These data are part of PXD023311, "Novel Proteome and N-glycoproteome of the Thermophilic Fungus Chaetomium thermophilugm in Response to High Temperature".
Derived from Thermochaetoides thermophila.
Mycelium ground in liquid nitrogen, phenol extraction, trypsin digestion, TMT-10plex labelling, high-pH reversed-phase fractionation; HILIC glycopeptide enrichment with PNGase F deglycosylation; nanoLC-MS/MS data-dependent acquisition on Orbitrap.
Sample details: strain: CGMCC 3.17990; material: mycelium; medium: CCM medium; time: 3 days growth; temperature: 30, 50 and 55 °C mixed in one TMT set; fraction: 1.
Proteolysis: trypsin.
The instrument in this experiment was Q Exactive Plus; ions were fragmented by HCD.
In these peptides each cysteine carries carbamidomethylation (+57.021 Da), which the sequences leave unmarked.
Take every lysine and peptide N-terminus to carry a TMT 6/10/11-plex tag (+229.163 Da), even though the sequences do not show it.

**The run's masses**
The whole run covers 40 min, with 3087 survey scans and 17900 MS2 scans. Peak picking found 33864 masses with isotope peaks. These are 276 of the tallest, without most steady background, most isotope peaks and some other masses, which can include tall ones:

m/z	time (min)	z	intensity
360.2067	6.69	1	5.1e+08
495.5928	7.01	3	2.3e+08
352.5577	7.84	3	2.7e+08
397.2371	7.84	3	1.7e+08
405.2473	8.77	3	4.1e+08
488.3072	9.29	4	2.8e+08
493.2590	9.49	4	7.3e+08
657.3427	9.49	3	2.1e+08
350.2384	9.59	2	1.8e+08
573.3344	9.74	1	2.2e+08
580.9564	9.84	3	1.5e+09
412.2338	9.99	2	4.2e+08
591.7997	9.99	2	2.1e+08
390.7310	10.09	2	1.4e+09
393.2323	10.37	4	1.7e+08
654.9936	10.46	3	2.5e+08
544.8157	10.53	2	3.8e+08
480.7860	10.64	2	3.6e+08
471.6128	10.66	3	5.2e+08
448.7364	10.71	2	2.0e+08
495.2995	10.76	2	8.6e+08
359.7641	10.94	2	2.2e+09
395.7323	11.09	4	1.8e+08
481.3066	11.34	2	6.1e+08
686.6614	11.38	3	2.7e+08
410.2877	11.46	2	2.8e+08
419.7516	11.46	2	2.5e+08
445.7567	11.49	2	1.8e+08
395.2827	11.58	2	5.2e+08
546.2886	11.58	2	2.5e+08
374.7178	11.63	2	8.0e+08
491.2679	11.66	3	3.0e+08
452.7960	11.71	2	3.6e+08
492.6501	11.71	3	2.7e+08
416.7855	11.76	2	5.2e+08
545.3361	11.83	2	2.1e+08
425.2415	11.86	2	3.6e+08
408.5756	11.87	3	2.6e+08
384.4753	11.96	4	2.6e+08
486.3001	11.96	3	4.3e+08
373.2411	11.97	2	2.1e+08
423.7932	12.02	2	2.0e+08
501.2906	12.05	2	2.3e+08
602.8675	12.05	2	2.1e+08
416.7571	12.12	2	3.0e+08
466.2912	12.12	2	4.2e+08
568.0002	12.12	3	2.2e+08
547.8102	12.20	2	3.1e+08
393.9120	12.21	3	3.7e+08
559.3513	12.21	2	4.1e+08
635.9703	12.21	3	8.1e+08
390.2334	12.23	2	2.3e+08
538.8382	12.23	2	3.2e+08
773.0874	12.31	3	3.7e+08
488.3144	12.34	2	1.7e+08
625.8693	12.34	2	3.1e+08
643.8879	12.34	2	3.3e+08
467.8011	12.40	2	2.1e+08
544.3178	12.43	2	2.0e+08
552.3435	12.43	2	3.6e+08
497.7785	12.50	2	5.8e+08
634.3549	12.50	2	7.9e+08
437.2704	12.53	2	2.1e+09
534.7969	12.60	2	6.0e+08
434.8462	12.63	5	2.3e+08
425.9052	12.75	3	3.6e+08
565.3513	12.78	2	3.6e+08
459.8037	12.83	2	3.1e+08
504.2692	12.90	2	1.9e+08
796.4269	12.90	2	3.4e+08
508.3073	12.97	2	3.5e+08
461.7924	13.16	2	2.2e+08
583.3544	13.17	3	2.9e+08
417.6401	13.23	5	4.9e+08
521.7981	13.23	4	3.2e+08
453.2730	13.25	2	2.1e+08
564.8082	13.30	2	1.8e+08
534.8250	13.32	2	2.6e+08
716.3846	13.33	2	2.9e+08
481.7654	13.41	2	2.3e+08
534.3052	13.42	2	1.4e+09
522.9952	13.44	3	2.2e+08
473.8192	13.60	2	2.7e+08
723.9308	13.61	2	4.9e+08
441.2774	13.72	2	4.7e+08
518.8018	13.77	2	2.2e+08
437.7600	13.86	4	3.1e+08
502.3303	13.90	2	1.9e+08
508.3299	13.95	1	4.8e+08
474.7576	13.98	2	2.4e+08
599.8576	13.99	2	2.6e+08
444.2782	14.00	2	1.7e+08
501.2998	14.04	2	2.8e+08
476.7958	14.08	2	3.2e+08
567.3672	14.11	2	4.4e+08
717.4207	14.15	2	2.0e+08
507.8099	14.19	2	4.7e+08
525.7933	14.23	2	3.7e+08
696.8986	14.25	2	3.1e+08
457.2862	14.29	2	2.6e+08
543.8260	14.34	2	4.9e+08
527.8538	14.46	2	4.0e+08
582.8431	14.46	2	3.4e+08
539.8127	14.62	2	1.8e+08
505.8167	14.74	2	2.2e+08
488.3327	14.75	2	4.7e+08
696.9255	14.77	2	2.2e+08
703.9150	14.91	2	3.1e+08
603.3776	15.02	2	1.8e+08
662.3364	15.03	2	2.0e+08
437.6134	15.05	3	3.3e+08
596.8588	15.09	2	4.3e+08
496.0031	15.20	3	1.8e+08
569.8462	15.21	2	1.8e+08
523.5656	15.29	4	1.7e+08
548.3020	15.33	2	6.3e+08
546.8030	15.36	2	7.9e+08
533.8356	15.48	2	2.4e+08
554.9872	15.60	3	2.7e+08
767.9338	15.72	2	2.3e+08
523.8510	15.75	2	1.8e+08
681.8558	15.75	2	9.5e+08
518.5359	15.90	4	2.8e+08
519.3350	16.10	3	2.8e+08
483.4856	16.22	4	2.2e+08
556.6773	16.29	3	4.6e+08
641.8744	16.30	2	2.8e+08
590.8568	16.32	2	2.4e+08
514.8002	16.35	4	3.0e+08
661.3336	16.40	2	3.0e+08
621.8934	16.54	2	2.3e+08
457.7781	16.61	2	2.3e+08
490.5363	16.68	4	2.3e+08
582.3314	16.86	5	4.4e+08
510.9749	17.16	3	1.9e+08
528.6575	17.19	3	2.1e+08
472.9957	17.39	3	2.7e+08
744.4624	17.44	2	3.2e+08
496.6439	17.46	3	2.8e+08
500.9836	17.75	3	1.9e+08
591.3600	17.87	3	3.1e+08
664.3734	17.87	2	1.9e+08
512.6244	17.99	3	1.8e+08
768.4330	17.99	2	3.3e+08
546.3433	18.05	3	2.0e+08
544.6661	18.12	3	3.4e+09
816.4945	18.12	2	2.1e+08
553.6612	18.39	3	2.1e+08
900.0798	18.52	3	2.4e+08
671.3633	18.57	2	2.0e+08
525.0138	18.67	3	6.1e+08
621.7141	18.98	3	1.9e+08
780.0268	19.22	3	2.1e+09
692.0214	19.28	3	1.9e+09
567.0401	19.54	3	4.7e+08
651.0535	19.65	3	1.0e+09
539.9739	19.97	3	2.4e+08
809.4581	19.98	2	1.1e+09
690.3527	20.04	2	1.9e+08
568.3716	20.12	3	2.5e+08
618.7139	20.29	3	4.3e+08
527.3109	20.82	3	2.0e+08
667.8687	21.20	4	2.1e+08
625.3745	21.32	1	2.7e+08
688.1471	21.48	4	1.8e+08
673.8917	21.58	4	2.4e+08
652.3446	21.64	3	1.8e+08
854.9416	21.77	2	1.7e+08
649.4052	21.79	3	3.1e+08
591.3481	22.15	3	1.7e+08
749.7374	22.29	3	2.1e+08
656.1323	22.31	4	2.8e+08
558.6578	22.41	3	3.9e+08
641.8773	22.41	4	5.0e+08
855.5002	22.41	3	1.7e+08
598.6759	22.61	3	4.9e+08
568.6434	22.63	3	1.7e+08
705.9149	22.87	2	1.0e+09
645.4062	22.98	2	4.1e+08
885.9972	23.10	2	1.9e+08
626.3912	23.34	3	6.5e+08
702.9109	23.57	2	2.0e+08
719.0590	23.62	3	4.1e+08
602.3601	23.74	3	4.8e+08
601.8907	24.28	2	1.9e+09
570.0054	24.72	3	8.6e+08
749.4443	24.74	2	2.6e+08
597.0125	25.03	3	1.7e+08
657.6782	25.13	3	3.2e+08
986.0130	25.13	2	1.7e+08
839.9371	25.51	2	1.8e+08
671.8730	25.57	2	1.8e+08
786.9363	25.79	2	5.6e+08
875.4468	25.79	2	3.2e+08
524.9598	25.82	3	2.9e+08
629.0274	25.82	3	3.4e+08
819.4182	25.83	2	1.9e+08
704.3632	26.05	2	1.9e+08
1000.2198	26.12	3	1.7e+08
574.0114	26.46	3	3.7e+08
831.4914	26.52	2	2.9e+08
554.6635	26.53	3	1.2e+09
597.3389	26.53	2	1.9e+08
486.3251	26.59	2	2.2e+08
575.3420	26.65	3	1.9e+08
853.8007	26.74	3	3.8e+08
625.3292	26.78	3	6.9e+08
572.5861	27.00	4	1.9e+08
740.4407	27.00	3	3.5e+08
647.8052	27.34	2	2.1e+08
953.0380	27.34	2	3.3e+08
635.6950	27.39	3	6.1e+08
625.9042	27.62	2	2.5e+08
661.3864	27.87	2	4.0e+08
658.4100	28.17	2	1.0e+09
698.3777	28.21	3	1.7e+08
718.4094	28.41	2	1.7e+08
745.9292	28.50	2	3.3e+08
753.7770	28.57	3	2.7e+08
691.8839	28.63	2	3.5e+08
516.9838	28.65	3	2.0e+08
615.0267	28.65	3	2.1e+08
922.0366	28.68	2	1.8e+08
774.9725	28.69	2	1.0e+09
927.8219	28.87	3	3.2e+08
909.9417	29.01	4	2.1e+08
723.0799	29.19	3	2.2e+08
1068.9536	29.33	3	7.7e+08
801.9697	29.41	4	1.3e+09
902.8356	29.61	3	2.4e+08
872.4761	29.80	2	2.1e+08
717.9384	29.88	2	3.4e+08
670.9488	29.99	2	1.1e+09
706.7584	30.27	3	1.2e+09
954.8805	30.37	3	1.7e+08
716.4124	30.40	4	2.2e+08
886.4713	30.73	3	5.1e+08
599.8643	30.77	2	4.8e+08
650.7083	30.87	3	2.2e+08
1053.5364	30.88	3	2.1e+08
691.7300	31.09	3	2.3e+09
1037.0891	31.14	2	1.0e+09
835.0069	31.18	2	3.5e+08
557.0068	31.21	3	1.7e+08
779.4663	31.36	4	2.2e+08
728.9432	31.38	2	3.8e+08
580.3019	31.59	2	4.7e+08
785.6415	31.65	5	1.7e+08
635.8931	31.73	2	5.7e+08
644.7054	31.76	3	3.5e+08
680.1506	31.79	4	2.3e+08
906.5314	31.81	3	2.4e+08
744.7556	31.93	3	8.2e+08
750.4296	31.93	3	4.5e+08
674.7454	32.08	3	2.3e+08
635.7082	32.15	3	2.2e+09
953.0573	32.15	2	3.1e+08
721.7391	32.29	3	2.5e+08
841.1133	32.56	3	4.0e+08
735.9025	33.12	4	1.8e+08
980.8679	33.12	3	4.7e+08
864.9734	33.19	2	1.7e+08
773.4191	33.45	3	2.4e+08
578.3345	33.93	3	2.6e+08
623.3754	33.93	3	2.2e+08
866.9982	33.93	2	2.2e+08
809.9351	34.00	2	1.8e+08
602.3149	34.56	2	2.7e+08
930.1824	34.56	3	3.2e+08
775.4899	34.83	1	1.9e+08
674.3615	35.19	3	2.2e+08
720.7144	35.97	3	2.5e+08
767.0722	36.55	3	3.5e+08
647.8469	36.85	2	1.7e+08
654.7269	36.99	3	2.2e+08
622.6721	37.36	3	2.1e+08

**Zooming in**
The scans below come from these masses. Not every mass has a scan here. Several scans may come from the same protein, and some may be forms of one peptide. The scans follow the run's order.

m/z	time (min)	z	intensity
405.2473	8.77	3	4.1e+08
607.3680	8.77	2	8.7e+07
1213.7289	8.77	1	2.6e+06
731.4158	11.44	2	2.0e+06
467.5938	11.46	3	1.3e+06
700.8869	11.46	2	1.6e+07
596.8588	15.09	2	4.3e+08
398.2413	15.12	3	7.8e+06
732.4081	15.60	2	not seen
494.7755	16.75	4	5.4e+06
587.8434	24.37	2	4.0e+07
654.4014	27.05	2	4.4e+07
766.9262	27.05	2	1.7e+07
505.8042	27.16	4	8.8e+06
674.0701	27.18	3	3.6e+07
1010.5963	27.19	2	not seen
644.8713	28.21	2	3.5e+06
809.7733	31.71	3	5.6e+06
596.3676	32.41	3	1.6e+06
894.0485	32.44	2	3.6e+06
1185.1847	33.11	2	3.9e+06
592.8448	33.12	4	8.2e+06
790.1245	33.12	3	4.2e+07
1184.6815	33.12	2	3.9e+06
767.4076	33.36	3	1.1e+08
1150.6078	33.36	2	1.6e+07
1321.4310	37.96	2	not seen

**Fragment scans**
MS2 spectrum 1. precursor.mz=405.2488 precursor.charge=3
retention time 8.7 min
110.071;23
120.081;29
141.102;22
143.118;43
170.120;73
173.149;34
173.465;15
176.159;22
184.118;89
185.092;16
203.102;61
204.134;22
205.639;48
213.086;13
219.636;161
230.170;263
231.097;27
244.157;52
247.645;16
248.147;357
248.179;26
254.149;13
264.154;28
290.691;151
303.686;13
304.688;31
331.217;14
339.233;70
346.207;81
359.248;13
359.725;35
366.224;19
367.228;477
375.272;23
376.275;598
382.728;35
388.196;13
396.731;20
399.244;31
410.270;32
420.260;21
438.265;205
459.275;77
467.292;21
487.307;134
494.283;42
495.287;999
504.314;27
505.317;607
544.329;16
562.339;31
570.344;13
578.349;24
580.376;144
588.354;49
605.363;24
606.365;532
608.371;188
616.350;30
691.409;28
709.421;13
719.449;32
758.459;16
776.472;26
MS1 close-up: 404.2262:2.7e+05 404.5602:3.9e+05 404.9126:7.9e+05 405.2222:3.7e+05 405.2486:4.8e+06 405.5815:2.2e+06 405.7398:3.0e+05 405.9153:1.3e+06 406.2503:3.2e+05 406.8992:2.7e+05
Interpretation: HAGLTEK [firm]
Interpreted peaks: 110.071 imm(H), 184.118 b1(2+), 203.102 internal TE-CO, 213.086 internal TE-H2O, 219.636 b2(2+), 230.170 cleaved tag, 231.097 internal TE, 244.157 y2-H2O(2+), 248.147 b3(2+), 303.686 y3(2+), 304.688 b4(2+), 339.233 a1, 346.207 b5-H2O(2+), 359.248 y1-NH3, 367.228 b1, 376.275 y1, 399.244 precursor-H2O(3+), 410.270 a2, 438.265 b2, 467.292 a3, 487.307 y2-H2O, 495.287 b3, 505.317 y2, 580.376 a4, 588.354 y3-H2O, 606.365 y3, 608.371 b4, 691.409 b5-H2O, 709.421 b5, 719.449 y4, 758.459 y5-H2O, 776.472 y5

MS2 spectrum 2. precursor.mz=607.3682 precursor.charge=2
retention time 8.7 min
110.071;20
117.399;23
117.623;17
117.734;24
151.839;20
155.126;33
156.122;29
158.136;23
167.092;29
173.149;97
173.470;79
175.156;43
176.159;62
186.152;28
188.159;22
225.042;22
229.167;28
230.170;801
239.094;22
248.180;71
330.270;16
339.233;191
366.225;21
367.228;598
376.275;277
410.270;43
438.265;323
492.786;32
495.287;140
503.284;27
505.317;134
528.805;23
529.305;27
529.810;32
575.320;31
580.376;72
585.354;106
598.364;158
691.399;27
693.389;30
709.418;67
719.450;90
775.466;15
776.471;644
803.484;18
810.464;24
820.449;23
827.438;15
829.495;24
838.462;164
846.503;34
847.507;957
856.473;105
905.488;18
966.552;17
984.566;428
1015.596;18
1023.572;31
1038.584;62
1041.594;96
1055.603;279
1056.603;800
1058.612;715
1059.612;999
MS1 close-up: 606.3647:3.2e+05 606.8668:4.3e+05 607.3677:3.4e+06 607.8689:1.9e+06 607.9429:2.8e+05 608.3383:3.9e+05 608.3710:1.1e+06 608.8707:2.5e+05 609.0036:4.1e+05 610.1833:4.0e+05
Same neutral mass as scan 1, in a different charge state and at about the same time. Recurring here: scan 1's b1, b2, b3, b5, y1, y2, y4 and y5.
Interpretation: HAGLTEK [good]
Interpreted peaks: 110.071 imm(H), 230.170 cleaved tag, 339.233 a1, 367.228 b1, 376.275 y1, 410.270 a2, 438.265 b2, 495.287 b3, 505.317 y2, 598.364 precursor-H2O(2+), 709.418 b5, 719.450 y4, 776.471 y5, 810.464 a6, 820.449 b6-H2O, 829.495 y6-H2O, 838.462 b6, 847.507 y6

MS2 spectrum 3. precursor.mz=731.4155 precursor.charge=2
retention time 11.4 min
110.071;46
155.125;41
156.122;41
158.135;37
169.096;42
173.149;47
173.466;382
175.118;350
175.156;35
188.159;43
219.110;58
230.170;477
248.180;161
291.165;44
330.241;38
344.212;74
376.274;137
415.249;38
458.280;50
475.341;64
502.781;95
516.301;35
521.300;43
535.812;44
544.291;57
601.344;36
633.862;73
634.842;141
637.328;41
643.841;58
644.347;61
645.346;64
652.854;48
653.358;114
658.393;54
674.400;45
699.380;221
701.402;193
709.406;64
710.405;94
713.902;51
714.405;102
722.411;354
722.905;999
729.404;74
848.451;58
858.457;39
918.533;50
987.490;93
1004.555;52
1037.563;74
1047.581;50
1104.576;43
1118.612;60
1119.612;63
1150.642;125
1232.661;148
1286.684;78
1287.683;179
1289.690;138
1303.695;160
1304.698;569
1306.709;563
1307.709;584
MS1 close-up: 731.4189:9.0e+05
Interpretation: IDRDEEVK [fair]
Interpreted peaks: 230.170 cleaved tag, 376.274 y1, 458.280 b2, 475.341 y2, 502.781 y6(2+), 722.411 precursor-H2O(2+), 722.905 precursor-NH3(2+), 729.404 b4, 848.451 y5, 858.457 b5, 987.490 b6, 1004.555 y6

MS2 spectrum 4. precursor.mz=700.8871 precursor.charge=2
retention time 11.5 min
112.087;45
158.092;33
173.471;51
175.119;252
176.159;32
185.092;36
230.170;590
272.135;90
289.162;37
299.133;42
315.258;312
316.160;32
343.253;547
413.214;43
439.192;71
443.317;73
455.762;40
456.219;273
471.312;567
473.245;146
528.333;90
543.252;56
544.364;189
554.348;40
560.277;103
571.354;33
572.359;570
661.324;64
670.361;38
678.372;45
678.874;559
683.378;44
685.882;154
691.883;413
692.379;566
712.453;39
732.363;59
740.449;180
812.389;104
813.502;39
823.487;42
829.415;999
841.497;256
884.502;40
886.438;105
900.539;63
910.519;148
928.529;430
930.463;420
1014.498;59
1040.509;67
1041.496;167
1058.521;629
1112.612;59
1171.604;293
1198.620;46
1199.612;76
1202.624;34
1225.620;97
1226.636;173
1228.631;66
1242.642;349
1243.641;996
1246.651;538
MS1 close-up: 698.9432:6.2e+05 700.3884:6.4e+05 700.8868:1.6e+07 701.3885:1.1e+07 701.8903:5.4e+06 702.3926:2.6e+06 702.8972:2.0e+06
Interpretation: LQTPATSPSNR [firm]
Interpreted peaks: 112.087 imm(R-NH3), 158.092 y1-NH3, 175.119 y1, 185.092 internal SP, 230.170 cleaved tag, 272.135 y2-NH3, 289.162 y2, 299.133 internal PSN, 315.258 a1, 343.253 b1, 443.317 a2, 456.219 y4-NH3, 471.312 b2, 473.245 y4, 543.252 y5-NH3, 544.364 a3, 554.348 b3-H2O, 560.277 y5, 572.359 b3, 661.324 y6, 691.883 precursor-H2O(2+), 692.379 precursor-NH3(2+), 712.453 a5, 732.363 y7, 740.449 b5, 812.389 y8-NH3, 813.502 a6, 823.487 b6-H2O, 829.415 y8, 841.497 b6, 900.539 a7, 910.519 b7-H2O, 928.529 b7, 930.463 y9, 1040.509 y10-H2O, 1041.496 y10-NH3, 1058.521 y10, 1112.612 b9

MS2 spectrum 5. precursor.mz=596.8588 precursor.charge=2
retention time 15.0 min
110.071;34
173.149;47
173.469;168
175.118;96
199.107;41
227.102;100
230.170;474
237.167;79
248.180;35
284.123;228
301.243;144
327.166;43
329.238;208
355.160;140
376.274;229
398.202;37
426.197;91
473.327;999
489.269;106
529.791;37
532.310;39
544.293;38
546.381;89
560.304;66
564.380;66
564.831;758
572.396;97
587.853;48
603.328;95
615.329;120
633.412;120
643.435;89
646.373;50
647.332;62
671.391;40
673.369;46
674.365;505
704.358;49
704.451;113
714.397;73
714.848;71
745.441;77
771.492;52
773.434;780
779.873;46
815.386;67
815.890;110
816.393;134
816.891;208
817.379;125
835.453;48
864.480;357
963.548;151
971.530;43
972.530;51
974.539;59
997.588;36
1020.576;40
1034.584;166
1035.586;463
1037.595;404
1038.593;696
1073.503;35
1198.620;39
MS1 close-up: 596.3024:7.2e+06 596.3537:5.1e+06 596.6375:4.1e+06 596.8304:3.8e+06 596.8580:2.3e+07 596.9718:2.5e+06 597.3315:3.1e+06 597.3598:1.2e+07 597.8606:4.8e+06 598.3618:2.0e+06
Interpretation: VCASGLK [firm]
Interpreted peaks: 230.170 cleaved tag, 301.243 a1, 329.238 b1, 376.274 y1, 489.269 b2, 532.310 a3, 546.381 y3, 560.304 b3, 587.853 precursor-H2O(2+), 633.412 y4, 647.332 b4, 704.358 b5, 704.451 y5, 864.480 y6

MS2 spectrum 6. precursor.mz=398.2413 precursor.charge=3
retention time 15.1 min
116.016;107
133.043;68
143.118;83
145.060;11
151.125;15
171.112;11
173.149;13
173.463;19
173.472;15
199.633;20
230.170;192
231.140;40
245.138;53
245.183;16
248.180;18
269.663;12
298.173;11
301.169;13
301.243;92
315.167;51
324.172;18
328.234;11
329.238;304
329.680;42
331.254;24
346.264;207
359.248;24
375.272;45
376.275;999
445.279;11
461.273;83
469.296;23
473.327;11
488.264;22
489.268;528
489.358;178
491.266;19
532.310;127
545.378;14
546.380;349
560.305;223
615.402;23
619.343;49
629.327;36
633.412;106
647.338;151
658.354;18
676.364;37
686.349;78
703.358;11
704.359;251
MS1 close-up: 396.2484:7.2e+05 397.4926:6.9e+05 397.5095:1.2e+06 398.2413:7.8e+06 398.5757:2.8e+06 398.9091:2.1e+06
The same neutral mass as scan 5, at another charge and at about the same time. The peaks in common include scan 5's b1, b2, b3, b4, b5, y1, y3 and y4.
Interpretation: VCASGLK [firm]
Interpreted peaks: 133.043 imm(C(cam)), 143.118 internal GL-CO, 145.060 internal SG, 171.112 internal GL, 230.170 cleaved tag, 245.183 y2(2+), 301.243 a1, 329.238 b1, 359.248 y1-NH3, 376.275 y1, 461.273 a2, 489.268 b2, 489.358 y2, 532.310 a3, 546.380 y3, 560.305 b3, 615.402 y4-H2O, 619.343 a4, 629.327 b4-H2O, 633.412 y4, 647.338 b4, 676.364 a5, 686.349 b5-H2O, 704.359 b5

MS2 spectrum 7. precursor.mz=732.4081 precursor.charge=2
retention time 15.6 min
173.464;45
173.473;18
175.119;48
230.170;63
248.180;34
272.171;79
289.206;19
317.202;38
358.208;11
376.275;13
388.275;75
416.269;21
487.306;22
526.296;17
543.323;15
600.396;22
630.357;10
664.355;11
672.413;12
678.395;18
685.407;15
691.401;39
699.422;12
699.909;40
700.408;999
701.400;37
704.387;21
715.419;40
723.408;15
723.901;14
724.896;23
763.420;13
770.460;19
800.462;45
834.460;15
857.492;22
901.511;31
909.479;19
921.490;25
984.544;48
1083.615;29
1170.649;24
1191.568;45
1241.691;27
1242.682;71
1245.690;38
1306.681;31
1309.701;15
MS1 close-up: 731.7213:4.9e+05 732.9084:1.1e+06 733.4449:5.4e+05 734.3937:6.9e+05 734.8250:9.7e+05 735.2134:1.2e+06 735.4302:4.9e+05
Interpretation: SVM[Oxidation]TVASPASLR [firm]
Interpreted peaks: 175.119 y1, 230.170 cleaved tag, 289.206 a1, 317.202 b1, 358.208 y3-NH3, 388.275 a2, 416.269 b2, 526.296 y5-NH3, 543.323 y5, 630.357 y6, 664.355 b4, 699.422 b5-CH4SO, 700.408 precursor-CH4SO(2+), 701.400 y7, 723.408 precursor-H2O(2+), 723.901 precursor-NH3(2+), 763.420 b5, 770.460 b6-CH4SO, 800.462 y8, 834.460 b6, 857.492 b7-CH4SO, 901.511 y9, 921.490 b7, 984.544 y10-CH4SO, 1083.615 y11-CH4SO

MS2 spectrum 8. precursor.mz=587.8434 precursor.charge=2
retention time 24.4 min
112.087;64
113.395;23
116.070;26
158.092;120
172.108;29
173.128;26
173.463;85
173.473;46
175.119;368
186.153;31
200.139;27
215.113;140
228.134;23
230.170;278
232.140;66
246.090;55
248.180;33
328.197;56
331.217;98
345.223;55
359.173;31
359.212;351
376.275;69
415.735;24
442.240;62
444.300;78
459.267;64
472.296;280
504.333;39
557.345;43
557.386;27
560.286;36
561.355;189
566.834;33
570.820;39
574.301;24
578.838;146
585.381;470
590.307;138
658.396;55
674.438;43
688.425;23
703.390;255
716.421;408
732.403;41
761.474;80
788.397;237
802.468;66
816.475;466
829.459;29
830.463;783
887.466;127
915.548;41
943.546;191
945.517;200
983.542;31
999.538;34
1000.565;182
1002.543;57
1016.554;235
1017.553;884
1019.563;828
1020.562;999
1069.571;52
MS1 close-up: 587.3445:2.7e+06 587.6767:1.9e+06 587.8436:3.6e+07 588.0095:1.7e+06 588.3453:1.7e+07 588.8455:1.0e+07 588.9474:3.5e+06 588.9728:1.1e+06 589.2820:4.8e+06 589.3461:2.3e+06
Interpretation: EILMNIGR [firm]
Interpreted peaks: 112.087 imm(R-NH3), 158.092 y1-NH3, 175.119 y1, 200.139 internal NI-CO, 215.113 y2-NH3, 228.134 internal NI, 230.170 cleaved tag, 232.140 y2, 246.090 internal MN, 328.197 y3-NH3, 331.217 a1, 345.223 y3, 359.173 internal LMN, 359.212 b1, 442.240 y4-NH3, 444.300 a2, 459.267 y4, 472.296 b2, 557.386 a3, 578.838 precursor-H2O(2+), 585.381 b3, 590.307 y5, 688.425 a4, 703.390 y6, 716.421 b4, 802.468 a5, 816.475 y7, 830.463 b5, 915.548 a6, 943.546 b6, 983.542 b7-NH3, 1000.565 b7
Another precursor seems to contribute: QDSIDVISIGQK/3 at m/z 587.68, with 376.275 y1, 504.333 y2, 560.286 b3, 561.355 y3, 674.438 y4, 761.474 y5, 788.397 b5, 887.466 b6

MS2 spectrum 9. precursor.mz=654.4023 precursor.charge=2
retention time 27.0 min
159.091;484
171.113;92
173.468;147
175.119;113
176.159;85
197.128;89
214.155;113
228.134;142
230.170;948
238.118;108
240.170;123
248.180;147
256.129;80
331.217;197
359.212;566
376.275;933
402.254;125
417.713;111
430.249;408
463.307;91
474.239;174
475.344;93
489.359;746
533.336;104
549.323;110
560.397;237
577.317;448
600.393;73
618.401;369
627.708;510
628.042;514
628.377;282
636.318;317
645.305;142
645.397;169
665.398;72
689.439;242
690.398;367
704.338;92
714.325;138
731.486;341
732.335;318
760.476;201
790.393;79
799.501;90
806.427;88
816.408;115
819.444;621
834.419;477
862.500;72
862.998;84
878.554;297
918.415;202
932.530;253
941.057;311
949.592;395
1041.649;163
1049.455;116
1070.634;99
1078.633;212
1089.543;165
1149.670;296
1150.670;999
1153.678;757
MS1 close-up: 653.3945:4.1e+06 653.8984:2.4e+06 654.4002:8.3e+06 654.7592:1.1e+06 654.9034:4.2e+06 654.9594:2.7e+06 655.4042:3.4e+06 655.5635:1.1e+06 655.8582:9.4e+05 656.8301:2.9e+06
Interpretation: EAFLELK [firm]
Interpreted peaks: 230.170 cleaved tag, 331.217 a1, 359.212 b1, 376.275 y1, 402.254 a2, 430.249 b2, 489.359 y2, 549.323 a3, 577.317 b3, 600.393 y3-H2O, 618.401 y3, 645.397 precursor-H2O(2+), 690.398 b4, 731.486 y4, 819.444 b5, 878.554 y5, 932.530 b6, 949.592 y6

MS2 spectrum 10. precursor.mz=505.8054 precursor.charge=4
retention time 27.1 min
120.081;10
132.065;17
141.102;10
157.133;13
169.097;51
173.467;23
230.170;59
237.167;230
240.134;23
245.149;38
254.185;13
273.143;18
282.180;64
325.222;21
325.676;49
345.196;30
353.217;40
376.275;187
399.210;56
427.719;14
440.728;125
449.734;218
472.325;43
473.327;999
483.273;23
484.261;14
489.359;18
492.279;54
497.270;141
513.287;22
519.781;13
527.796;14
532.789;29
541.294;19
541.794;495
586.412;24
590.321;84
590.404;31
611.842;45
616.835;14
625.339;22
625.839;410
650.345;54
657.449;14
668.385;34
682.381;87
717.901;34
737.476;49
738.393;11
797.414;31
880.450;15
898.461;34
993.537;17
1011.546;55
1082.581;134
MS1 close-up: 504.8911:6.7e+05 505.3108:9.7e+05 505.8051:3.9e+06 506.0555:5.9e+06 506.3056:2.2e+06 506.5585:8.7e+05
Interpretation: DPAHFTIAPALAIPK [firm]
Interpreted peaks: 120.081 imm(F), 141.102 internal PA-CO, 169.097 internal PA, 230.170 cleaved tag, 237.167 y2(2+), 240.134 internal APA, 282.180 internal IAP, 325.676 b4(2+), 345.196 b1, 353.217 internal IAPA, 376.275 y1, 399.210 b5(2+), 440.728 b6-H2O(2+), 449.734 b6(2+), 473.327 y2, 497.270 b7-H2O(2+), 513.287 b3, 532.789 b8-H2O(2+), 541.794 b8(2+), 586.412 y3, 590.321 b9(2+), 616.835 b10-H2O(2+), 625.839 b10(2+), 650.345 b4, 657.449 y4, 682.381 b11(2+), 717.901 b12(2+), 797.414 b5, 880.450 b6-H2O, 898.461 b6, 993.537 b7-H2O, 1011.546 b7, 1082.581 b8

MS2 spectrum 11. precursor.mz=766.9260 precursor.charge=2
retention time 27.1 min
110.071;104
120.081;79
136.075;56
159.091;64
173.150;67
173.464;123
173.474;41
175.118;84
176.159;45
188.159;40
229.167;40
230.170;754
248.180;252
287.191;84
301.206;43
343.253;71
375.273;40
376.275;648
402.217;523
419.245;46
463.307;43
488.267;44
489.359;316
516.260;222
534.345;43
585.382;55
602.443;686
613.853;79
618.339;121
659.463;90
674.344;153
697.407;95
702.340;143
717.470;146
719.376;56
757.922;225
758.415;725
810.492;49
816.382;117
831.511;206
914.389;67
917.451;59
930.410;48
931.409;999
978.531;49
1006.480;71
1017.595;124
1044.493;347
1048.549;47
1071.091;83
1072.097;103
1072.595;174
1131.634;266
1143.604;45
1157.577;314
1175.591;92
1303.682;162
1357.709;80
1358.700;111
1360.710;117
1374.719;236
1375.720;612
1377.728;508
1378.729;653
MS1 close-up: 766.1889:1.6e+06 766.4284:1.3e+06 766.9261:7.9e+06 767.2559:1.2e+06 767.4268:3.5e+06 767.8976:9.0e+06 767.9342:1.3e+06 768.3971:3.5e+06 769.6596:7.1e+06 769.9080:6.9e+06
Interpretation: GDNWNDLLK [firm]
Interpreted peaks: 159.091 imm(W), 230.170 cleaved tag, 287.191 b1, 376.275 y1, 402.217 b2, 488.267 a3, 489.359 y2, 516.260 b3, 602.443 y3, 674.344 a4, 702.340 b4, 717.470 y4, 757.922 precursor-H2O(2+), 758.415 precursor-NH3(2+), 816.382 b5, 831.511 y5, 914.389 b6-NH3, 931.409 b6, 1017.595 y6, 1044.493 b7, 1131.634 y7, 1157.577 b8

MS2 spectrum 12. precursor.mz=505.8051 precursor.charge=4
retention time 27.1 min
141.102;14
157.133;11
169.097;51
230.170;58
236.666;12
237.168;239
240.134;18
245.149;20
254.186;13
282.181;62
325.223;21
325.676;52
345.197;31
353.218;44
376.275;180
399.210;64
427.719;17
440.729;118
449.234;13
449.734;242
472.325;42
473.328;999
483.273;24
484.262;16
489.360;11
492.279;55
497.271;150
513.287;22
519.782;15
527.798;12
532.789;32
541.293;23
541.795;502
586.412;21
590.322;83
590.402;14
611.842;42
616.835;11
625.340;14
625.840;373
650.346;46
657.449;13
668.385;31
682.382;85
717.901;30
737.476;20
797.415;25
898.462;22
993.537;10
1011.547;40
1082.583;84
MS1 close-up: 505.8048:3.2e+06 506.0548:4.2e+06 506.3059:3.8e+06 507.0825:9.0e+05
Same precursor as scan 10 and at about the same time. Shared peaks include that scan's b10(2+), b11(2+), b12(2+), y1, y2, y2(2+), y3 and y4.
Interpretation: DPAHFTIAPALAIPK [firm]
Interpreted peaks: 141.102 internal PA-CO, 169.097 internal PA, 230.170 cleaved tag, 237.168 y2(2+), 240.134 internal APA, 282.181 internal IAP, 325.676 b4(2+), 345.197 b1, 353.218 internal IAPA, 376.275 y1, 399.210 b5(2+), 440.729 b6-H2O(2+), 449.734 b6(2+), 473.328 y2, 497.271 b7-H2O(2+), 513.287 b3, 532.789 b8-H2O(2+), 541.795 b8(2+), 586.412 y3, 590.322 b9(2+), 616.835 b10-H2O(2+), 625.840 b10(2+), 650.346 b4, 657.449 y4, 682.382 b11(2+), 717.901 b12(2+), 797.415 b5, 898.462 b6, 993.537 b7-H2O, 1011.547 b7, 1082.583 b8

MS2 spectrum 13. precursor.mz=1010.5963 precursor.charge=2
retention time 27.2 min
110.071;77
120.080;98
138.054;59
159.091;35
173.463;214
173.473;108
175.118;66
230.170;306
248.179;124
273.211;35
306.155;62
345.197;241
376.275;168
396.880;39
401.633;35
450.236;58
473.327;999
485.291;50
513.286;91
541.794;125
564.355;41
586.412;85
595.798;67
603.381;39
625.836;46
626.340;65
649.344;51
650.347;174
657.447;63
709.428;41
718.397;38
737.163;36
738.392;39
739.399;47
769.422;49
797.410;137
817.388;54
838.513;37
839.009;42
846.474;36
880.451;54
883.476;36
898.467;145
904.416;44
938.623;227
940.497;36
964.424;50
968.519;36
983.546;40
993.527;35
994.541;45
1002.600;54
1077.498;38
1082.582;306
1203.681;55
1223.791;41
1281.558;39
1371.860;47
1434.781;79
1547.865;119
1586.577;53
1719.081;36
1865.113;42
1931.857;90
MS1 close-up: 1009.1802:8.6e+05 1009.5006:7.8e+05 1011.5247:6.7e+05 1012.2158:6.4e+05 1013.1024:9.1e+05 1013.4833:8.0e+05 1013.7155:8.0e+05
The same neutral mass as scan 12, at another charge and at about the same time. Recurring here: scan 12's b6, b8, b8(2+), b10(2+), y1, y2, y3 and y4.
Interpretation: DPAHFTIAPALAIPK [good]
Interpreted peaks: 110.071 imm(H), 120.080 imm(F), 230.170 cleaved tag, 306.155 internal PAH, 345.197 b1, 376.275 y1, 473.327 y2, 485.291 a3, 513.286 b3, 541.794 b8(2+), 586.412 y3, 625.836 b10(2+), 626.340 b10(2+) M+1, 650.347 b4, 657.447 y4, 769.422 a5, 797.410 b5, 838.513 y14(2+), 839.009 y14(2+) M+1, 880.451 b6-H2O, 898.467 b6, 938.623 y7, 993.527 b7-H2O, 1082.582 b8, 1223.791 y10, 1434.781 b12, 1547.865 b13

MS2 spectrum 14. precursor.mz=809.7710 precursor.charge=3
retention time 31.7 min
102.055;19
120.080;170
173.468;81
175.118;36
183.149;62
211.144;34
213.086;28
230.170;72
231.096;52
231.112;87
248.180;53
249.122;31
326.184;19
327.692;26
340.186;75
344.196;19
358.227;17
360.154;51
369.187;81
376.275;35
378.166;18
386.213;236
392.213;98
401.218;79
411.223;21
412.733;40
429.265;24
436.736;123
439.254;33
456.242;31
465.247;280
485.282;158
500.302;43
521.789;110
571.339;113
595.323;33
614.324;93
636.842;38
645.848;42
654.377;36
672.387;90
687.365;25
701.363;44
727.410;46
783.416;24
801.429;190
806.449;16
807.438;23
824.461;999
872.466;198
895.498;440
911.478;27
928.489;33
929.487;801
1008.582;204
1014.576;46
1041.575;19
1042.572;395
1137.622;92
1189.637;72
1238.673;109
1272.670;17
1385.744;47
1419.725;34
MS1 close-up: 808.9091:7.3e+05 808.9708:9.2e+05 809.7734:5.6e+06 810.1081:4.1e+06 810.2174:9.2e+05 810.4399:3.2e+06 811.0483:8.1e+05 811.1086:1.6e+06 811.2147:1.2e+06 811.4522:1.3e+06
Interpretation: AQAATEAGLFTEIAPIEVPGGR [firm]
Interpreted peaks: 102.055 imm(E), 120.080 imm(F), 175.118 y1, 183.149 internal PI-CO, 211.144 internal PI, 213.086 internal TE-H2O, 230.170 cleaved tag, 231.096 internal TE, 231.112 internal FT-H2O, 249.122 internal FT, 340.186 internal PIE, 360.154 internal FTE-H2O, 369.187 y4-NH3, 378.166 internal FTE, 386.213 y4, 411.223 internal EIAP, 412.733 y8(2+), 429.265 b2, 439.254 internal PIEV, 485.282 y5, 500.302 b3, 571.339 b4, 614.324 y6, 654.377 b5-H2O, 672.387 b5, 727.410 y7, 783.416 b6-H2O, 801.429 b6, 806.449 y8-H2O, 807.438 y8-NH3, 824.461 y8, 872.466 b7, 895.498 y9, 911.478 b8-H2O, 929.487 b8, 1008.582 y10, 1014.576 a9, 1042.572 b9, 1137.622 y11, 1189.637 b10, 1238.673 y12, 1272.670 b11-H2O, 1385.744 y13, 1419.725 b12

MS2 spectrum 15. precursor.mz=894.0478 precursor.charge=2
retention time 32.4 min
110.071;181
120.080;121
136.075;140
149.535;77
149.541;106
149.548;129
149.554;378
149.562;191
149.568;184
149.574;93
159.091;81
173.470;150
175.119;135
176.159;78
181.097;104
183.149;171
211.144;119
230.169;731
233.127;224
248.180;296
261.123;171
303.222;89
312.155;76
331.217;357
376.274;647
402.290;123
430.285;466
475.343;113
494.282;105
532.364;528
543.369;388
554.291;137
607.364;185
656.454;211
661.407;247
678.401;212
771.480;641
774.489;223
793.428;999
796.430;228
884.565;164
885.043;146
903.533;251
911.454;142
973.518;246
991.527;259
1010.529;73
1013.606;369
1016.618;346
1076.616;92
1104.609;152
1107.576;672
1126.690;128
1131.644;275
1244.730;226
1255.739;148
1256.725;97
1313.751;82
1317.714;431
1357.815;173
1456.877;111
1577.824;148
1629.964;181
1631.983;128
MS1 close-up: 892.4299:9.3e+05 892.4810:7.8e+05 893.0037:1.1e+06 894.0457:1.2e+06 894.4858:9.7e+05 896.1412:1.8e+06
Interpretation: TVILDIEIEGVK [firm]
Interpreted peaks: 230.169 cleaved tag, 303.222 a1, 331.217 b1, 376.274 y1, 402.290 a2, 430.285 b2, 475.343 y2, 532.364 y3, 543.369 b3, 656.454 b4, 661.407 y4, 771.480 b5, 774.489 y5, 884.565 b6, 885.043 precursor-H2O(2+), 903.533 y6, 1013.606 b7, 1016.618 y7, 1126.690 b8, 1131.644 y8, 1244.730 y9, 1255.739 b9, 1357.815 y10, 1456.877 y11
Another precursor seems to contribute: TYIADPTLPYPLPVDLEELHR/3 at m/z 894.49, with 175.119 y1, 494.282 b2, 607.364 b3, 678.401 b4, 793.428 b5, 796.430 y6, 911.454 y7, 991.527 b7, 1010.529 y8, 1104.609 b8, 1107.576 y9, 1317.714 y11, 1577.824 y13

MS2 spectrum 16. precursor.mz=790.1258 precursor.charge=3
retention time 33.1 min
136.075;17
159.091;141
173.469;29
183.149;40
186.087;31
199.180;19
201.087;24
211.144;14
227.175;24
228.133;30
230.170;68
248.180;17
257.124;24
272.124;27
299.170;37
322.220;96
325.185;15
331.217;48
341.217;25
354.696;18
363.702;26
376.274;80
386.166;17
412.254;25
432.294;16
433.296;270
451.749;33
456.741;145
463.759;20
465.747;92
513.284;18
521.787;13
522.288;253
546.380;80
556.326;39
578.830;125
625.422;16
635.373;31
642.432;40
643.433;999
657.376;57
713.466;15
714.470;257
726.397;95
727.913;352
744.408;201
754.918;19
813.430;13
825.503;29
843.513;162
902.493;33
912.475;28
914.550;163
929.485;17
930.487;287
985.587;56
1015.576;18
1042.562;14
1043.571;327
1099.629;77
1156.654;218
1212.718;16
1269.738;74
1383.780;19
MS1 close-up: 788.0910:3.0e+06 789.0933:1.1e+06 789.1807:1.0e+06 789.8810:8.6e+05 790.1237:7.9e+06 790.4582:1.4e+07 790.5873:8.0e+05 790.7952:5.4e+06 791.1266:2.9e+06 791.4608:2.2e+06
Interpretation: TPQTSWLLLNAAEAPIGK [firm]
Interpreted peaks: 159.091 imm(W), 183.149 internal PI-CO, 186.087 internal NA, 199.180 internal LL-CO, 201.087 internal AE, 211.144 internal PI, 227.175 internal LL, 228.133 internal LN, 230.170 cleaved tag, 257.124 internal NAA, 272.124 internal AAE, 299.170 internal LNA, 322.220 y4(2+), 331.217 b1, 341.217 internal LLN, 376.274 y1, 386.166 internal NAAE, 412.254 internal LLNA, 433.296 y2, 546.380 y3, 556.326 b3, 625.422 y4-H2O, 643.433 y4, 657.376 b4, 714.470 y5, 726.397 b5-H2O, 744.408 b5, 825.503 y6-H2O, 843.513 y6, 902.493 a6, 912.475 b6-H2O, 914.550 y7, 930.487 b6, 985.587 y8, 1015.576 a7, 1043.571 b7, 1099.629 y9, 1156.654 b8, 1212.718 y10, 1269.738 b9, 1383.780 b10

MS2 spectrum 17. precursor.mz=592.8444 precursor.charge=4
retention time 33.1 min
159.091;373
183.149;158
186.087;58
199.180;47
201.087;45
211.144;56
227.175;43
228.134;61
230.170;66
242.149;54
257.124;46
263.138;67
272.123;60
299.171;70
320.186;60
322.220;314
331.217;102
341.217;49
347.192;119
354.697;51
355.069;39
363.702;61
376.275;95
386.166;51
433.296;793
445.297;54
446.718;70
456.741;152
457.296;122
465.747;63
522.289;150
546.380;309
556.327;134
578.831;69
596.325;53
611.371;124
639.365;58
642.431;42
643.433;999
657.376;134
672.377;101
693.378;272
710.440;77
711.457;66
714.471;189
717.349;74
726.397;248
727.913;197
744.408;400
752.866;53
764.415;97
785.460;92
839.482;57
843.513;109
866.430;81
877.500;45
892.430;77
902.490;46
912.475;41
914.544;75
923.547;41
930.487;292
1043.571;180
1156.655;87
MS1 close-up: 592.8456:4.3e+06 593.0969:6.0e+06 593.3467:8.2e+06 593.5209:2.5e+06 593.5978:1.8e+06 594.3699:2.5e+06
The same neutral mass as scan 16, at another charge and at about the same time. Shared peaks include that scan's y1, y2, y3, y4, y4(2+), y5, y6 and y7.
Interpretation: TPQTSWLLLNAAEAPIGK [firm]
Interpreted peaks: 159.091 imm(W), 183.149 internal PI-CO, 186.087 internal NA, 199.180 internal LL-CO, 201.087 internal AE, 211.144 internal PI, 227.175 internal LL, 228.134 internal LN, 230.170 cleaved tag, 257.124 internal NAA, 272.123 internal AAE, 299.171 internal LNA, 322.220 y4(2+), 331.217 b1, 341.217 internal LLN, 376.275 y1, 386.166 internal NAAE, 433.296 y2, 546.380 y3, 556.327 b3, 639.365 b4-H2O, 643.433 y4, 657.376 b4, 714.471 y5, 726.397 b5-H2O, 744.408 b5, 843.513 y6, 902.490 a6, 912.475 b6-H2O, 914.544 y7, 930.487 b6, 1043.571 b7, 1156.655 b8

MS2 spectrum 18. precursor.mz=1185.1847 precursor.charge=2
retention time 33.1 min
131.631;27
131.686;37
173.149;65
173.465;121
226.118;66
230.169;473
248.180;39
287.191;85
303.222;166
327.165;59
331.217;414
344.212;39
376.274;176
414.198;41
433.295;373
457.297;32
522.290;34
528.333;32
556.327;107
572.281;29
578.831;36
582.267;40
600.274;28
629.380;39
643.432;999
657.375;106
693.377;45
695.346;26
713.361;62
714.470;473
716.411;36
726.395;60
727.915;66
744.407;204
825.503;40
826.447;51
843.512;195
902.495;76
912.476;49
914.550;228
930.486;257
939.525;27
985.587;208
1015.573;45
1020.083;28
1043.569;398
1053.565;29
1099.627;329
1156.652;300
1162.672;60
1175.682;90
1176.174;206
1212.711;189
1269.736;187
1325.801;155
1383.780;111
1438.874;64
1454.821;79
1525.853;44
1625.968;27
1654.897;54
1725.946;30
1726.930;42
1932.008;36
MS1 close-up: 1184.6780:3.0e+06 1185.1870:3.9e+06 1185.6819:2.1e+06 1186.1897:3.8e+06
Interpretation: TPQTSWLLLNAAEAPIGK at M+1 [firm]
Interpreted peaks: 226.118 internal PQ, 230.169 cleaved tag, 303.222 a1, 327.165 internal PQT, 331.217 b1, 376.274 y1, 414.198 internal PQTS, 433.295 y2, 528.333 a3, 556.327 b3, 600.274 internal PQTSW, 629.380 a4, 643.432 y4, 657.375 b4, 713.361 internal PQTSWL, 714.470 y5, 716.411 a5, 726.395 b5-H2O, 744.407 b5, 825.503 y6-H2O, 843.512 y6, 902.495 a6, 912.476 b6-H2O, 914.550 y7, 930.486 b6, 985.587 y8, 1015.573 a7, 1043.569 b7, 1099.627 y9, 1156.652 b8, 1175.682 precursor-H2O(2+), 1176.174 precursor-NH3(2+), 1212.711 y10, 1269.736 b9, 1325.801 y11, 1383.780 b10, 1438.874 y12, 1454.821 b11, 1525.853 b12, 1654.897 b13, 1725.946 b14

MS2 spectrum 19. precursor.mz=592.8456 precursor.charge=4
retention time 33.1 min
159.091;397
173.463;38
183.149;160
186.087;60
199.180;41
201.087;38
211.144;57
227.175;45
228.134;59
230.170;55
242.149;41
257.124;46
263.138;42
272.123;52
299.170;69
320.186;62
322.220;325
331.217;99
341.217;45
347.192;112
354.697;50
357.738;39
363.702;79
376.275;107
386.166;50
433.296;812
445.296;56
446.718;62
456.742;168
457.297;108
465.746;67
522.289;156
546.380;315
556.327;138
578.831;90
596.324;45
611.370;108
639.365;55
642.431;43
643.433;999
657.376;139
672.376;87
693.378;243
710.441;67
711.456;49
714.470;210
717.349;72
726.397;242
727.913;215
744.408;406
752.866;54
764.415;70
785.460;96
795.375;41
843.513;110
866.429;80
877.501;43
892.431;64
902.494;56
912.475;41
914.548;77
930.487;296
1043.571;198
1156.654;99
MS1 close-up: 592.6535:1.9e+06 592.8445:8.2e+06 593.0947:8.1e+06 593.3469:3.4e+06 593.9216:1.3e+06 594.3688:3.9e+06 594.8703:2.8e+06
Same neutral mass as scan 16, at another charge and at about the same time. Recurring here: that scan's y1, y2, y3, y4, y4(2+), y5, y6 and y7.
Interpretation: TPQTSWLLLNAAEAPIGK [firm]
Interpreted peaks: 159.091 imm(W), 183.149 internal PI-CO, 186.087 internal NA, 199.180 internal LL-CO, 201.087 internal AE, 211.144 internal PI, 227.175 internal LL, 228.134 internal LN, 230.170 cleaved tag, 257.124 internal NAA, 272.123 internal AAE, 299.170 internal LNA, 322.220 y4(2+), 331.217 b1, 341.217 internal LLN, 357.738 y5(2+), 376.275 y1, 386.166 internal NAAE, 433.296 y2, 546.380 y3, 556.327 b3, 639.365 b4-H2O, 643.433 y4, 657.376 b4, 714.470 y5, 726.397 b5-H2O, 744.408 b5, 843.513 y6, 902.494 a6, 912.475 b6-H2O, 914.548 y7, 930.487 b6, 1043.571 b7, 1156.654 b8

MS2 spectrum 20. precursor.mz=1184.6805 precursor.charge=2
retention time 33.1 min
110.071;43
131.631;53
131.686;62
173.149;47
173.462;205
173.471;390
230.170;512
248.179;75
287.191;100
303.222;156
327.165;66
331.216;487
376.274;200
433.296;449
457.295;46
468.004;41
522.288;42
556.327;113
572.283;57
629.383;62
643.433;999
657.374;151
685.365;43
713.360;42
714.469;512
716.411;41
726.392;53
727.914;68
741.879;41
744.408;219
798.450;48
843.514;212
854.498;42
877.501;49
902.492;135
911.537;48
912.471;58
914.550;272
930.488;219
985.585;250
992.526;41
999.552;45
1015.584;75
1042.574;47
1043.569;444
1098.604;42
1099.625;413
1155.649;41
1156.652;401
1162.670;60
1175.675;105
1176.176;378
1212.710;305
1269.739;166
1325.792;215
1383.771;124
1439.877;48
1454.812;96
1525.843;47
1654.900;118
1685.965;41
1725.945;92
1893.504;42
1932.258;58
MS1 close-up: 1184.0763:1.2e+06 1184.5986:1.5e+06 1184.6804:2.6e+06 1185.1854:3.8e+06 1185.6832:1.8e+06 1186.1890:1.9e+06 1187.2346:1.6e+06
The same neutral mass as scan 17, at another charge and at about the same time. Recurring here: scan 17's b7, b8, y1, y2, y4, y5, y6 and y7.
Interpretation: TPQTSWLLLNAAEAPIGK [firm]
Interpreted peaks: 230.170 cleaved tag, 303.222 a1, 327.165 internal PQT, 331.216 b1, 376.274 y1, 433.296 y2, 556.327 b3, 629.383 a4, 643.433 y4, 657.374 b4, 713.360 internal PQTSWL, 714.469 y5, 716.411 a5, 726.392 b5-H2O, 744.408 b5, 843.514 y6, 902.492 a6, 912.471 b6-H2O, 914.550 y7, 930.488 b6, 985.585 y8, 1043.569 b7, 1099.625 y9, 1156.652 b8, 1175.675 precursor-H2O(2+), 1176.176 precursor-NH3(2+), 1212.710 y10, 1269.739 b9, 1325.792 y11, 1383.771 b10, 1454.812 b11, 1525.843 b12, 1654.900 b13, 1725.945 b14

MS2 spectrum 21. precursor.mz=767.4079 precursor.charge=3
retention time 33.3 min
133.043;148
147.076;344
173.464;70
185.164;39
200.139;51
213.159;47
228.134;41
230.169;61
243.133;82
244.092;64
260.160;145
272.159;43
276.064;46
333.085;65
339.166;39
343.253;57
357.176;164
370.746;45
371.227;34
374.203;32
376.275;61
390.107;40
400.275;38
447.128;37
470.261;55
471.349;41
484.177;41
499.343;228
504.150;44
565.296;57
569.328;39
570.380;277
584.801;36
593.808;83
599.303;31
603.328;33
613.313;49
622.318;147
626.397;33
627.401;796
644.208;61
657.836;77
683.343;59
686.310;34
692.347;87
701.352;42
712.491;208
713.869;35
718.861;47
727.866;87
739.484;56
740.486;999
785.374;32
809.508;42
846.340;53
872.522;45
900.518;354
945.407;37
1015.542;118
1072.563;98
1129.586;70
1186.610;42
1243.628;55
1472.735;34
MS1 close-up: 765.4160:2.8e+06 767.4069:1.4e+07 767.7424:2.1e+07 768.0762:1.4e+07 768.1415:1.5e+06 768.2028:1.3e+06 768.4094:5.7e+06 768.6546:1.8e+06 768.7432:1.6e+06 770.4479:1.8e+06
Interpretation: IGVAGICN[Deamidated]GGGGASALVIENLQ [firm]
Interpreted peaks: 133.043 imm(C(cam)), 147.076 y1, 185.164 internal LV-CO, 200.139 internal NL-CO, 213.159 internal LV, 228.134 internal NL, 230.169 cleaved tag, 243.133 y2-NH3, 244.092 internal EN, 260.160 y2, 272.159 internal SAL, 276.064 internal CN[Deamidated], 333.085 internal CN[Deamidated]G, 343.253 b1, 357.176 y3-NH3, 371.227 internal SALV, 374.203 y3, 390.107 internal CN[Deamidated]GG, 400.275 b2, 470.261 internal IENL, 471.349 a3, 499.343 b3, 570.380 b4, 599.303 y5-NH3, 627.401 b5, 712.491 a6, 740.486 b6, 872.522 a7, 900.518 b7, 1015.542 b8, 1072.563 b9, 1129.586 b10, 1186.610 b11, 1243.628 b12, 1472.735 b15

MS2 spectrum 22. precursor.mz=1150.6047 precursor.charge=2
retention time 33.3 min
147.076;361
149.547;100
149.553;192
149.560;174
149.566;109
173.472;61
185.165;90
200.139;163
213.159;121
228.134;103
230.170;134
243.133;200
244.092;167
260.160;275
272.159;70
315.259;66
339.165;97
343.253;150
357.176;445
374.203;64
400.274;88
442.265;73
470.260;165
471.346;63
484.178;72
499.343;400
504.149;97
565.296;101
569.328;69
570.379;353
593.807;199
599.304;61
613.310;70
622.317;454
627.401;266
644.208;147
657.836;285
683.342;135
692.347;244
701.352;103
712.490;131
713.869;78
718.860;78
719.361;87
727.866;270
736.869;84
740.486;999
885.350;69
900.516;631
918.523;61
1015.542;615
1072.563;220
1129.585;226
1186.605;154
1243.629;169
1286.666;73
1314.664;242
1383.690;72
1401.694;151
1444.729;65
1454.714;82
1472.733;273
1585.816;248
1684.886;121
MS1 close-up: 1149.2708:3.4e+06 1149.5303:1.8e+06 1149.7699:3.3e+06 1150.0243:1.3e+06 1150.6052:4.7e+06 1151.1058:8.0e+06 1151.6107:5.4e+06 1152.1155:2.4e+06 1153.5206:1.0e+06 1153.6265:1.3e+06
Same neutral mass as scan 21, at another charge and at about the same time. The peaks in common include that scan's b9, b10, b11, b12, b15, y1, y2 and y3.
Interpretation: IGVAGICN[Deamidated]GGGGASALVIENLQ [firm]
Interpreted peaks: 147.076 y1, 185.165 internal LV-CO, 200.139 internal NL-CO, 213.159 internal LV, 228.134 internal NL, 230.170 cleaved tag, 243.133 y2-NH3, 244.092 internal EN, 260.160 y2, 272.159 internal SAL, 315.259 a1, 343.253 b1, 357.176 y3-NH3, 374.203 y3, 400.274 b2, 470.260 internal IENL, 471.346 a3, 499.343 b3, 570.379 b4, 599.304 y5-NH3, 627.401 b5, 712.490 a6, 740.486 b6, 900.516 b7, 1015.542 b8, 1072.563 b9, 1129.585 b10, 1186.605 b11, 1243.629 b12, 1286.666 a13, 1314.664 b13, 1383.690 b14-H2O, 1401.694 b14, 1444.729 a15, 1454.714 b15-H2O, 1472.733 b15, 1585.816 b16, 1684.886 b17

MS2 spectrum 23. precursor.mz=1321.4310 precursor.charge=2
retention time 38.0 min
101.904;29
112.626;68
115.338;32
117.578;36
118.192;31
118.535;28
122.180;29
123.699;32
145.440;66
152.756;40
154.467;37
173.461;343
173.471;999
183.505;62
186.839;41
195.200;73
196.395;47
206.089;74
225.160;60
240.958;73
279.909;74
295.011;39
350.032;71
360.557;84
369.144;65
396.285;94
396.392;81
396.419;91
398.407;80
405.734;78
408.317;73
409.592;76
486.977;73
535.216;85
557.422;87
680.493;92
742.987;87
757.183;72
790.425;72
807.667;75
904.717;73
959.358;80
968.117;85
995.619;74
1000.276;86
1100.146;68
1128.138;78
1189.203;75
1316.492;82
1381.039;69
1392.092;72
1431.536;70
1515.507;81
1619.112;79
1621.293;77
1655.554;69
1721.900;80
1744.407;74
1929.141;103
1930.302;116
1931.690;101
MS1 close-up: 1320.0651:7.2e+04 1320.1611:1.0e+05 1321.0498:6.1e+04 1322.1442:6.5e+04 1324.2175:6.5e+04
Interpretation: unassigned

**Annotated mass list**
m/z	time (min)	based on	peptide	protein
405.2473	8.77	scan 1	HAGLTEK	acetyl-CoA C-acetyltransferase (G0SBV1)
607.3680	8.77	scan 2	HAGLTEK	acetyl-CoA C-acetyltransferase (G0SBV1)
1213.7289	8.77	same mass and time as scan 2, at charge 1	HAGLTEK	acetyl-CoA C-acetyltransferase (G0SBV1)
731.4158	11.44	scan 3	IDRDEEVK (uncertain)	acetyl-CoA C-acetyltransferase (G0SBV1), if the peptide is right
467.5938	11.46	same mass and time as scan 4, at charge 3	LQTPATSPSNR	Putative cytoplasm protein (G0SFB0)
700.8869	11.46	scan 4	LQTPATSPSNR	Putative cytoplasm protein (G0SFB0)
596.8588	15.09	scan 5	VCASGLK	acetyl-CoA C-acetyltransferase (G0SBV1)
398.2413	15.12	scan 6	VCASGLK	acetyl-CoA C-acetyltransferase (G0SBV1)
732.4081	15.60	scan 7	SVM[Oxidation]TVASPASLR	Putative cytoplasm protein (G0SFB0)
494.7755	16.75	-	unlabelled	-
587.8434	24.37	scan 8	EILMNIGR	Eukaryotic translation initiation factor 4E-like protein (G0SCU4)
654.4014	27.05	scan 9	EAFLELK	Guanylate kinase (G0S705)
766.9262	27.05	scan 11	GDNWNDLLK	Eukaryotic translation initiation factor 4E-like protein (G0SCU4)
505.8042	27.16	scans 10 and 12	DPAHFTIAPALAIPK	acetyl-CoA C-acetyltransferase (G0SBV1)
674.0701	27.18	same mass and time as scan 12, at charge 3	DPAHFTIAPALAIPK	acetyl-CoA C-acetyltransferase (G0SBV1)
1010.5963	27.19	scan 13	DPAHFTIAPALAIPK	acetyl-CoA C-acetyltransferase (G0SBV1)
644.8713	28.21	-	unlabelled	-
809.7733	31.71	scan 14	AQAATEAGLFTEIAPIEVPGGR	acetyl-CoA C-acetyltransferase (G0SBV1)
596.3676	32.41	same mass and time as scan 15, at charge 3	TVILDIEIEGVK	Guanylate kinase (G0S705)
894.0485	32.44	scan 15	TVILDIEIEGVK	Guanylate kinase (G0S705)
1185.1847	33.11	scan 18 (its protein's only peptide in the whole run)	TPQTSWLLLNAAEAPIGK at M+1	Large ribosomal subunit protein uL11m (G0S4L3) (rests on one peptide)
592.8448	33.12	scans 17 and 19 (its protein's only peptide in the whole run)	TPQTSWLLLNAAEAPIGK	Large ribosomal subunit protein uL11m (G0S4L3) (rests on one peptide)
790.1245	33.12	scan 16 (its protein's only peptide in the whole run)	TPQTSWLLLNAAEAPIGK	Large ribosomal subunit protein uL11m (G0S4L3) (rests on one peptide)
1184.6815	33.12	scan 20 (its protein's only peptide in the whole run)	TPQTSWLLLNAAEAPIGK	Large ribosomal subunit protein uL11m (G0S4L3) (rests on one peptide)
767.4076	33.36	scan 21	IGVAGICN[Deamidated]GGGGASALVIENLQ	acetyl-CoA C-acetyltransferase (G0SBV1)
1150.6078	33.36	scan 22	IGVAGICN[Deamidated]GGGGASALVIENLQ	acetyl-CoA C-acetyltransferase (G0SBV1)
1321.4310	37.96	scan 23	unlabelled	-

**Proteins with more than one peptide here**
- Scans 1, 2, 5, 6, 10, 12, 13, 14, 21 and 22: 5 peptides of acetyl-CoA C-acetyltransferase (CTHT_0054890, G0SBV1, Chaetomium thermophilum). These scans cover residues 91-97, 191-212, 289-303, 307-313 and 377-398 of its 398 residues. Scan 3 may belong here too.
- Scans 4 and 7: 2 peptides of Putative cytoplasm protein (CTHT_0061410, G0SFB0, Chaetomium thermophilum). These scans cover residues 275-286 and 294-304 of its 374 residues.
- Scans 8 and 11: 2 peptides of Eukaryotic translation initiation factor 4E-like protein (CTHT_0058450, G0SCU4, Chaetomium thermophilum). These scans cover residues 65-73 and 207-214 of its 250 residues.
- Scans 9 and 15: 2 peptides of Guanylate kinase (CTHT_0035690, G0S705, Chaetomium thermophilum). These scans cover residues 63-69 and 101-112 of its 197 residues.